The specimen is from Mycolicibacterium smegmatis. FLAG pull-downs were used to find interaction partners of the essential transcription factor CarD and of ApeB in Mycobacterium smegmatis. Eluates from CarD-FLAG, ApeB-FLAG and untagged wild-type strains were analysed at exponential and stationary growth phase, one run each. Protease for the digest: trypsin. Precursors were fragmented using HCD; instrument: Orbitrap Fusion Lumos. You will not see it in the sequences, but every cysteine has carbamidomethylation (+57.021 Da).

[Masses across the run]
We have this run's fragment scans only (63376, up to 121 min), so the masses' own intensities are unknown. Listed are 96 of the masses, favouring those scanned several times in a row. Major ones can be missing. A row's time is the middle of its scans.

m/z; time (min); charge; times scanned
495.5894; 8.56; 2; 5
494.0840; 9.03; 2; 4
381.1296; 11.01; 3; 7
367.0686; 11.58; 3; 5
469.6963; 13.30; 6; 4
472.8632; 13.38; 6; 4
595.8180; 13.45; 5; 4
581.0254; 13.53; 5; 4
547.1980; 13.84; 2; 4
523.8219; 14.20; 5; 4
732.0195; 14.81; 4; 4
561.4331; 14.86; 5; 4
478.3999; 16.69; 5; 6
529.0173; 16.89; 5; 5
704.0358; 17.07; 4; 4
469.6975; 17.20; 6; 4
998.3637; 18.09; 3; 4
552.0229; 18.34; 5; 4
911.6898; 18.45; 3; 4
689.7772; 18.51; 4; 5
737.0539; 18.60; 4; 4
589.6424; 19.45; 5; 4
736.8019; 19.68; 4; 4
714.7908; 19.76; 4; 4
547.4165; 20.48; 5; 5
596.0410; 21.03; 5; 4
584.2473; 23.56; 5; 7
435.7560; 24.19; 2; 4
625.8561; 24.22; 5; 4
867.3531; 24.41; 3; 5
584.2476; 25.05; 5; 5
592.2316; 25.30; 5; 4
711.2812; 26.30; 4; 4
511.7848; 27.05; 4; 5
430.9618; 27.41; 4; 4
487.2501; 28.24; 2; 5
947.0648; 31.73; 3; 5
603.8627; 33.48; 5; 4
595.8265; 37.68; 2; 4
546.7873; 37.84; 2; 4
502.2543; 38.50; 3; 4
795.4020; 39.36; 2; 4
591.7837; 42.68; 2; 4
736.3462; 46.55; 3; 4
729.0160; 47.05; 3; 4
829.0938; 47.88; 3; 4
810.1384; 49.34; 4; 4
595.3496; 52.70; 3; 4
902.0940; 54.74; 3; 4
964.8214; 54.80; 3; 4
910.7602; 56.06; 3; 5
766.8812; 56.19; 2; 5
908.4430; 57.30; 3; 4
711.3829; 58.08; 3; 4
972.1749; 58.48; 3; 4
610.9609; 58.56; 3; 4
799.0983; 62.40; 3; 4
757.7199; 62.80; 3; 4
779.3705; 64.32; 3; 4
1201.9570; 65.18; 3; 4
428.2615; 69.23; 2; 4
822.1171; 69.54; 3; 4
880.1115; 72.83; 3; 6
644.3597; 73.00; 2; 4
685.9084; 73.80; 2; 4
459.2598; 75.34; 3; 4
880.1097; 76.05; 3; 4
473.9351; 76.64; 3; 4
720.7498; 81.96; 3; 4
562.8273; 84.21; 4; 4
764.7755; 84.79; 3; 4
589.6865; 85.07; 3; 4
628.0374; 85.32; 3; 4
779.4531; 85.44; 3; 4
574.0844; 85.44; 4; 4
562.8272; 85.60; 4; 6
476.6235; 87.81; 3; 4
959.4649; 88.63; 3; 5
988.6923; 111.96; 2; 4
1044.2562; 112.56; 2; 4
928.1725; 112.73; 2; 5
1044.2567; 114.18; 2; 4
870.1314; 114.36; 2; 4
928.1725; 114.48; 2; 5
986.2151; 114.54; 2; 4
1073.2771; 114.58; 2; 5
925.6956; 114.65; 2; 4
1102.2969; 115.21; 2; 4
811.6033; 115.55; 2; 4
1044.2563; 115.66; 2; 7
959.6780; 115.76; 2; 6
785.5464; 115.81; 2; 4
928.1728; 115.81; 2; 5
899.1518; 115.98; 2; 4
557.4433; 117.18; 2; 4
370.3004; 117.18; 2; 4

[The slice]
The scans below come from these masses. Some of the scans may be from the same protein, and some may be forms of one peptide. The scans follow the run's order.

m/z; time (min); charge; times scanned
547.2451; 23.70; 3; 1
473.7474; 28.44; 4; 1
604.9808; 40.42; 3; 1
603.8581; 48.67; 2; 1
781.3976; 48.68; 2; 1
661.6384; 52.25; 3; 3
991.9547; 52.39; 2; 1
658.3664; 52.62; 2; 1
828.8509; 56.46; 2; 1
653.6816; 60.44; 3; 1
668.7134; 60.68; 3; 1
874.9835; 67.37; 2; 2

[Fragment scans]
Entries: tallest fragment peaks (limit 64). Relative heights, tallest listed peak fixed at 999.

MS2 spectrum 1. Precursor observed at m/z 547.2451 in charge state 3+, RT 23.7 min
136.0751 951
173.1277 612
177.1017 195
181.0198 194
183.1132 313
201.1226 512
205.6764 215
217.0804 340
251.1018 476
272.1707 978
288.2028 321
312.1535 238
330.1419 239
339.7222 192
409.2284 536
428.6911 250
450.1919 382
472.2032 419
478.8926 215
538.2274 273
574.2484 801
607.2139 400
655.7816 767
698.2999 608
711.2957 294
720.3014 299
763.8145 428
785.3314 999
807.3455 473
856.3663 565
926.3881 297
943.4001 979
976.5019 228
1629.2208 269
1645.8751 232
What it could be:
1. LSEYGFSASCEHPR, probability 0.99
Interpreted peaks:
136.0751 951 imm. Y
173.1277 612 a(2)
177.1017 195 ?
181.0198 194 ?
183.1132 313 b(2)-H2O
201.1226 512 b(2)
205.6764 215 ?
217.0804 340 internal SE
251.1018 476 ?
272.1707 978 y(2)
288.2028 321 ?
312.1535 238 b(3)-H2O
330.1419 239 ?
339.7222 192 ?
409.2284 536 y(3)
428.6911 250 y(7)++
450.1919 382 ?
472.2032 419 y(8)++
478.8926 215 ?
538.2274 273 ?
574.2484 801 y(10)++
607.2139 400 ?
655.7816 767 y(11)++
698.2999 608 y(5)
711.2957 294 y(12)-H2O++
720.3014 299 y(12)++
763.8145 428 y(13)++
785.3314 999 y(6)
807.3455 473 ?
856.3663 565 y(7)
926.3881 297 ?
943.4001 979 y(8)
976.5019 228 ?
1629.2208 269 ?
1645.8751 232 ?

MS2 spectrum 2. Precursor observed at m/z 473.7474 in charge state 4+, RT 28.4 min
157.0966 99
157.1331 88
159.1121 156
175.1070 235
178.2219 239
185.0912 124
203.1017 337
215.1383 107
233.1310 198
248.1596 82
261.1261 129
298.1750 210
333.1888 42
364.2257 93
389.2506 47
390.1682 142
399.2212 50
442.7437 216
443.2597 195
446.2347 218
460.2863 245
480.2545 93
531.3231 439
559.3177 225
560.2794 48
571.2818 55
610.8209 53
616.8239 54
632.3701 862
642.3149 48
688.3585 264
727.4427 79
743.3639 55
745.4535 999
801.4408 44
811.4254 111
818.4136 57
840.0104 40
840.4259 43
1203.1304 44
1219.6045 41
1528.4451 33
What it could be:
1. LAQEHVLTAWTAAHDTK, probability 0.90
Interpreted peaks:
157.0966 99 ?
157.1331 88 a(2)
159.1121 156 ?
175.1070 235 ?
178.2219 239 ?
185.0912 124 ?
203.1017 337 ?
215.1383 107 ?
233.1310 198 ?
248.1596 82 y(2)
261.1261 129 ?
298.1750 210 ?
333.1888 42 ?
364.2257 93 ?
389.2506 47 ?
390.1682 142 ?
399.2212 50 ?
442.7437 216 ?
443.2597 195 ?
446.2347 218 ?
460.2863 245 ?
480.2545 93 ?
531.3231 439 ?
559.3177 225 ?
560.2794 48 ?
571.2818 55 y(5)
610.8209 53 ?
616.8239 54 b(11)-H2O++
632.3701 862 ?
642.3149 48 y(6)
688.3585 264 b(13)-NH3++
727.4427 79 ?
743.3639 55 y(7)
745.4535 999 ?
801.4408 44 ?
811.4254 111 ?
818.4136 57 ?
840.0104 40 ?
840.4259 43 ?
1203.1304 44 ?
1219.6045 41 ?
1528.4451 33 ?
Probable second peptide in the scan: TTLTAALTR, 2+, precursor 474.28. Ions: b(2) 203.10, y(3) 389.25, y(4) 460.29, y(5) 531.32, y(6) 632.37, y(7) 745.45

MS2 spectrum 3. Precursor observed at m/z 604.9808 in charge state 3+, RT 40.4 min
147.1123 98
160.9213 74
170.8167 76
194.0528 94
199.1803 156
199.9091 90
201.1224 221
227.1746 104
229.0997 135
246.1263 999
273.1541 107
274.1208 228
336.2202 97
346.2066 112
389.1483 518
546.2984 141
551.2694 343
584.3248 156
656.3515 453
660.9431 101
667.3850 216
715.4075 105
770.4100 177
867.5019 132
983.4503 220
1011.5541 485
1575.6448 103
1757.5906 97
What it could be:
1. CLDIGSGVGSSIHALAQK, probability 0.99
Interpreted peaks:
147.1123 98 y(1)
160.9213 74 ?
170.8167 76 ?
194.0528 94 ?
199.1803 156 ?
199.9091 90 ?
201.1224 221 internal SI
227.1746 104 ?
229.0997 135 ?
246.1263 999 a(2)
273.1541 107 ?
274.1208 228 b(2)
336.2202 97 ?
346.2066 112 y(3)
389.1483 518 b(3)
546.2984 141 ?
551.2694 343 ?
584.3248 156 y(12)++
656.3515 453 y(14)++
660.9431 101 ?
667.3850 216 y(6)
715.4075 105 ?
770.4100 177 y(16)++
867.5019 132 y(8)
983.4503 220 ?
1011.5541 485 y(10)
1575.6448 103 ?
1757.5906 97 ?

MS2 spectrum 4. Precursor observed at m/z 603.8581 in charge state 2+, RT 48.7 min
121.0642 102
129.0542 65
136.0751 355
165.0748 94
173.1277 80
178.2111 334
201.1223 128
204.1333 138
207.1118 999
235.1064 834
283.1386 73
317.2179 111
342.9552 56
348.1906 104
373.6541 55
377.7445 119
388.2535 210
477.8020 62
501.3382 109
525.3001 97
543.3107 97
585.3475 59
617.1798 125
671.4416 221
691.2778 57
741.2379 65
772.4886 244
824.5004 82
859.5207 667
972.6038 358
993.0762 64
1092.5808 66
What it could be:
1. AYLSTGLIALGK, probability 0.99
Interpreted peaks:
121.0642 102 ?
129.0542 65 ?
136.0751 355 imm. Y
165.0748 94 ?
173.1277 80 internal LS-CO
178.2111 334 ?
201.1223 128 internal LS
204.1333 138 y(2)
207.1118 999 a(2)
235.1064 834 b(2)
283.1386 73 ?
317.2179 111 y(3)
342.9552 56 ?
348.1906 104 b(3)
373.6541 55 ?
377.7445 119 y(8)-H2O++
388.2535 210 y(4)
477.8020 62 y(10)-H2O++
501.3382 109 y(5)
525.3001 97 ?
543.3107 97 ?
585.3475 59 ?
617.1798 125 ?
671.4416 221 y(7)
691.2778 57 ?
741.2379 65 ?
772.4886 244 y(8)
824.5004 82 ?
859.5207 667 y(9)
972.6038 358 y(10)
993.0762 64 ?
1092.5808 66 ?

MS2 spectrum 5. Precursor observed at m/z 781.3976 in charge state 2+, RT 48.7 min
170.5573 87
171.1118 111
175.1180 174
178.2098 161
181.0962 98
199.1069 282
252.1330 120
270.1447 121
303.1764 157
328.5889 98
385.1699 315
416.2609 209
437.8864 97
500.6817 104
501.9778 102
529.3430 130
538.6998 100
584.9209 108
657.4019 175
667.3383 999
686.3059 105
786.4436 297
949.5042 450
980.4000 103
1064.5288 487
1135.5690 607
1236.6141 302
What it could be:
1. LDPTADYEQILQR, probability 0.99
Interpreted peaks:
170.5573 87 ?
171.1118 111 internal PT-CO
175.1180 174 y(1)
178.2098 161 ?
181.0962 98 internal PT-H2O
199.1069 282 internal PT
252.1330 120 internal PTA-H2O
270.1447 121 internal PTA
303.1764 157 y(2)
328.5889 98 ?
385.1699 315 internal DPTA
416.2609 209 y(3)
437.8864 97 ?
500.6817 104 ?
501.9778 102 ?
529.3430 130 y(4)
538.6998 100 ?
584.9209 108 ?
657.4019 175 y(5)
667.3383 999 y(11)++
686.3059 105 ?
786.4436 297 y(6)
949.5042 450 y(7)
980.4000 103 ?
1064.5288 487 y(8)
1135.5690 607 y(9)
1236.6141 302 y(10)

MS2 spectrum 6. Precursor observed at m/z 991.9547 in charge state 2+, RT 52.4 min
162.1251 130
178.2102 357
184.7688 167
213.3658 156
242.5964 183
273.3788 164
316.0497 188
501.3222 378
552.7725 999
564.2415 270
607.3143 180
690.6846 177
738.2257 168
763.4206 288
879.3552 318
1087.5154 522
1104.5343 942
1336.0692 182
What it could be:
1. SGNGPFGFDPEDFDRVAR, probability 0.60
Interpreted peaks:
162.1251 130 ?
178.2102 357 ?
184.7688 167 ?
213.3658 156 ?
242.5964 183 ?
273.3788 164 ?
316.0497 188 ?
501.3222 378 y(4)
552.7725 999 y(9)++
564.2415 270 internal PFGFD
607.3143 180 ?
690.6846 177 ?
738.2257 168 ?
763.4206 288 y(6)
879.3552 318 b(9)
1087.5154 522 y(9)-NH3
1104.5343 942 y(9)
1336.0692 182 ?

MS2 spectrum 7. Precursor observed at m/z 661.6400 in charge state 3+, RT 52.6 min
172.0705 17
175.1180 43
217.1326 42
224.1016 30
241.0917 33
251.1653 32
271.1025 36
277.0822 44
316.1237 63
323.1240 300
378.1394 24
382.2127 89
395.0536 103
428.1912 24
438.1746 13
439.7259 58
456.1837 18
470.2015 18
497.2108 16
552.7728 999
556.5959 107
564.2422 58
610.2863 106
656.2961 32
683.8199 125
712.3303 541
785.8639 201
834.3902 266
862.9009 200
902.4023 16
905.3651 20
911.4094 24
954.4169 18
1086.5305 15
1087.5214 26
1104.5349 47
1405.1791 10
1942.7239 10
What it could be:
1. SGNGPFGFDPEDFDRVAR, probability 0.99
Interpreted peaks:
172.0705 17 internal GN
175.1180 43 y(1)
217.1326 42 ?
224.1016 30 ?
241.0917 33 b(3)-H2O
251.1653 32 y(4)++
271.1025 36 ?
277.0822 44 ?
316.1237 63 b(4)
323.1240 300 ?
378.1394 24 ?
382.2127 89 y(6)++
395.0536 103 ?
428.1912 24 ?
438.1746 13 ?
439.7259 58 y(7)++
456.1837 18 ?
470.2015 18 ?
497.2108 16 ?
552.7728 999 y(9)++
556.5959 107 ?
564.2422 58 internal PFGFD
610.2863 106 y(10)++
656.2961 32 ?
683.8199 125 y(11)++
712.3303 541 y(12)++
785.8639 201 y(13)++
834.3902 266 y(14)++
862.9009 200 y(15)++
902.4023 16 ?
905.3651 20 ?
911.4094 24 y(16)-NH3++
954.4169 18 ?
1086.5305 15 y(9)-H2O
1087.5214 26 y(9)-NH3
1104.5349 47 y(9)
1405.1791 10 ?
1942.7239 10 ?

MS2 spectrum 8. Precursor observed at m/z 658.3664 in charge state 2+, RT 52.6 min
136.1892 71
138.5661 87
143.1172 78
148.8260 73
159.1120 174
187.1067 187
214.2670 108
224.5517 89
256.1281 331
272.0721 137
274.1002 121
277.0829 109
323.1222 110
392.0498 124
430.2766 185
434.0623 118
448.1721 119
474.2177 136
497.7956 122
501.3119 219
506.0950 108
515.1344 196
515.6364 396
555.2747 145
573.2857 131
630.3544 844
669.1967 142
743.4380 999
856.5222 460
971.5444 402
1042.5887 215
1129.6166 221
What it could be:
1. VSSADLIEAAIAR, probability 0.99
Interpreted peaks:
136.1892 71 ?
138.5661 87 ?
143.1172 78 ?
148.8260 73 ?
159.1120 174 a(2)
187.1067 187 b(2)
214.2670 108 ?
224.5517 89 ?
256.1281 331 b(3)-H2O
272.0721 137 ?
274.1002 121 internal SAD
277.0829 109 ?
323.1222 110 ?
392.0498 124 ?
430.2766 185 y(4)
434.0623 118 ?
448.1721 119 ?
474.2177 136 ?
497.7956 122 ?
501.3119 219 y(5)
506.0950 108 ?
515.1344 196 ?
515.6364 396 ?
555.2747 145 b(6)-H2O
573.2857 131 b(6)
630.3544 844 y(6)
669.1967 142 ?
743.4380 999 y(7)
856.5222 460 y(8)
971.5444 402 y(9)
1042.5887 215 y(10)
1129.6166 221 y(11)

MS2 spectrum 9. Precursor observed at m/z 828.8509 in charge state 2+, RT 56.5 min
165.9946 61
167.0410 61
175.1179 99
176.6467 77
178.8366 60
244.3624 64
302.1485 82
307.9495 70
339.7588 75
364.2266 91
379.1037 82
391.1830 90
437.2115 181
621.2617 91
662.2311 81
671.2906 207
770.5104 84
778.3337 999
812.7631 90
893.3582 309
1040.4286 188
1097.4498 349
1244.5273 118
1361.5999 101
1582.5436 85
Compared with scan 7, this peptide measures about 326.21 Da lighter. Recurring here: that scan's y(1). Moved by the same mass, divided by the ion's charge: scan 7's y(9) to 778.33 (y(6) here), y(14)++ to 671.29 (y(11)++ here).
What it could be:
1. SGNGPFGFDPEDFDR, probability 0.99
Interpreted peaks:
165.9946 61 ?
167.0410 61 ?
175.1179 99 y(1)
176.6467 77 ?
178.8366 60 ?
244.3624 64 ?
302.1485 82 internal GPF
307.9495 70 ?
339.7588 75 ?
364.2266 91 ?
379.1037 82 ?
391.1830 90 ?
437.2115 181 y(3)
621.2617 91 ?
662.2311 81 ?
671.2906 207 y(11)++
770.5104 84 ?
778.3337 999 y(6)
812.7631 90 ?
893.3582 309 y(7)
1040.4286 188 y(8)
1097.4498 349 y(9)
1244.5273 118 y(10)
1361.5999 101 ?
1582.5436 85 ?

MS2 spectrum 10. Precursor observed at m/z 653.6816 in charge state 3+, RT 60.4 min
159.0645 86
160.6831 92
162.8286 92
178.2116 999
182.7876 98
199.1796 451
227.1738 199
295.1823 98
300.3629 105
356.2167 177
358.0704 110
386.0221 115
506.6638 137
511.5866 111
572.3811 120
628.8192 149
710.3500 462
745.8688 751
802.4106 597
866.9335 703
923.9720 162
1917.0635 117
What it could be:
1. LLELAYELEEARPWAR, probability 0.90
Interpreted peaks:
159.0645 86 ?
160.6831 92 ?
162.8286 92 ?
178.2116 999 ?
182.7876 98 ?
199.1796 451 a(2)
227.1738 199 b(2)
295.1823 98 ?
300.3629 105 ?
356.2167 177 b(3)
358.0704 110 ?
386.0221 115 ?
506.6638 137 ?
511.5866 111 ?
572.3811 120 ?
628.8192 149 y(10)++
710.3500 462 y(11)++
745.8688 751 y(12)++
802.4106 597 y(13)++
866.9335 703 y(14)++
923.9720 162 ?
1917.0635 117 ?

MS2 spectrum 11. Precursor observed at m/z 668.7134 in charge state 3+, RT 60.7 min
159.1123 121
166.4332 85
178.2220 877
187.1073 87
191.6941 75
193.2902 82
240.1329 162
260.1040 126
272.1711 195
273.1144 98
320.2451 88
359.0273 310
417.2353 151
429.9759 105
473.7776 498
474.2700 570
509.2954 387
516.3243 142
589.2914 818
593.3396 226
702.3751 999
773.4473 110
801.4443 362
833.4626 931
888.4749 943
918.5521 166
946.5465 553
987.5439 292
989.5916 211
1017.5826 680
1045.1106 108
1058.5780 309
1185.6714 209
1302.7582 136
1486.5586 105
What it could be:
1. VRFLPYGIAVSVLDTTPR, probability 0.99
Interpreted peaks:
159.1123 121 internal VS-CO
166.4332 85 ?
178.2220 877 ?
187.1073 87 internal VS
191.6941 75 ?
193.2902 82 ?
240.1329 162 ?
260.1040 126 ?
272.1711 195 y(2)
273.1144 98 ?
320.2451 88 ?
359.0273 310 ?
417.2353 151 b(7)++
429.9759 105 ?
473.7776 498 b(8)++
474.2700 570 y(4)
509.2954 387 b(9)++
516.3243 142 b(4)
589.2914 818 y(5)
593.3396 226 b(11)-H2O++
702.3751 999 y(6)
773.4473 110 ?
801.4443 362 y(7)
833.4626 931 b(7)
888.4749 943 y(8)
918.5521 166 a(8)
946.5465 553 b(8)
987.5439 292 y(9)
989.5916 211 a(9)
1017.5826 680 b(9)
1045.1106 108 ?
1058.5780 309 y(10)
1185.6714 209 b(11)-H2O
1302.7582 136 b(12)
1486.5586 105 ?

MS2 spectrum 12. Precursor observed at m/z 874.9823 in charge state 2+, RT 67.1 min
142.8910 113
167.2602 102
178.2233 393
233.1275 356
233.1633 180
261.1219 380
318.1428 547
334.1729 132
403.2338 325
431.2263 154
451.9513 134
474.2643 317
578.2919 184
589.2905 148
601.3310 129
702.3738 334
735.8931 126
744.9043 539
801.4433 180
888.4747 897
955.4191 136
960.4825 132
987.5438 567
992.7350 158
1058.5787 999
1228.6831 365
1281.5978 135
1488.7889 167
Against scan 11, the neutral mass is about 255.17 Da lighter. Shared peaks include that scan's y(4), y(5), y(6), y(7), y(8), y(9) and y(10). Shifted by that mass: that scan's b(7) to 578.29 (b(5) here).
What it could be:
1. FLPYGIAVSVLDTTPR, probability 0.99
Interpreted peaks:
142.8910 113 ?
167.2602 102 ?
178.2233 393 ?
233.1275 356 internal PY-CO
233.1633 180 a(2)
261.1219 380 internal PY
318.1428 547 internal PYG
334.1729 132 internal YGI
403.2338 325 ?
431.2263 154 internal LPYG
451.9513 134 ?
474.2643 317 y(4)
578.2919 184 b(5)
589.2905 148 y(5)
601.3310 129 internal PYGIAV
702.3738 334 y(6)
735.8931 126 y(14)-H2O++
744.9043 539 y(14)++
801.4433 180 y(7)
888.4747 897 y(8)
955.4191 136 ?
960.4825 132 ?
987.5438 567 y(9)
992.7350 158 ?
1058.5787 999 y(10)
1228.6831 365 y(12)
1281.5978 135 ?
1488.7889 167 y(14)

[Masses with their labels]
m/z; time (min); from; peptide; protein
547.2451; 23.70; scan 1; LSEYGFSASCEHPR; amiC
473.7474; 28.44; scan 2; LAQEHVLTAWTAAHDTK; NAD dependent epimerase/dehydratase family protein (A0QPG1)
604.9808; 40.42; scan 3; CLDIGSGVGSSIHALAQK; NAD dependent epimerase/dehydratase family protein (A0QPG1)
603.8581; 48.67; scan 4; AYLSTGLIALGK; amiC
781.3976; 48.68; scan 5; LDPTADYEQILQR; amiC
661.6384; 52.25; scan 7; SGNGPFGFDPEDFDRVAR; Transmembrane protein (I7GA82)
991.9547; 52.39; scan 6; SGNGPFGFDPEDFDRVAR (uncertain); Transmembrane protein (I7GA82), if the peptide is right
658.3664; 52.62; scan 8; VSSADLIEAAIAR; amiC
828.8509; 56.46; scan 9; SGNGPFGFDPEDFDR; Transmembrane protein (I7GA82)
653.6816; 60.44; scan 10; LLELAYELEEARPWAR; amiC
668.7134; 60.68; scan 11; VRFLPYGIAVSVLDTTPR; Transmembrane protein (I7GA82)
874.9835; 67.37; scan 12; FLPYGIAVSVLDTTPR; Transmembrane protein (I7GA82)

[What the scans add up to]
- Scans 1, 4, 5, 8 and 10: 5 peptides of amidase (amiC, I7FBP3). These scans cover residues 27-39, 111-122, 125-138, 390-402 and 448-463 of its 486 residues.
- Scans 2 and 3: 2 peptides of NAD dependent epimerase/dehydratase family protein (MSMEG_0386, A0QPG1). These scans cover residues 211-227 and 299-316 of its 377 residues.
- Scans 7, 9, 11 and 12: 4 peptides of Transmembrane protein (MSMEI_3598, I7GA82). These scans cover residues 2-19 and 110-127 of its 143 residues. Scan 6 may belong here too.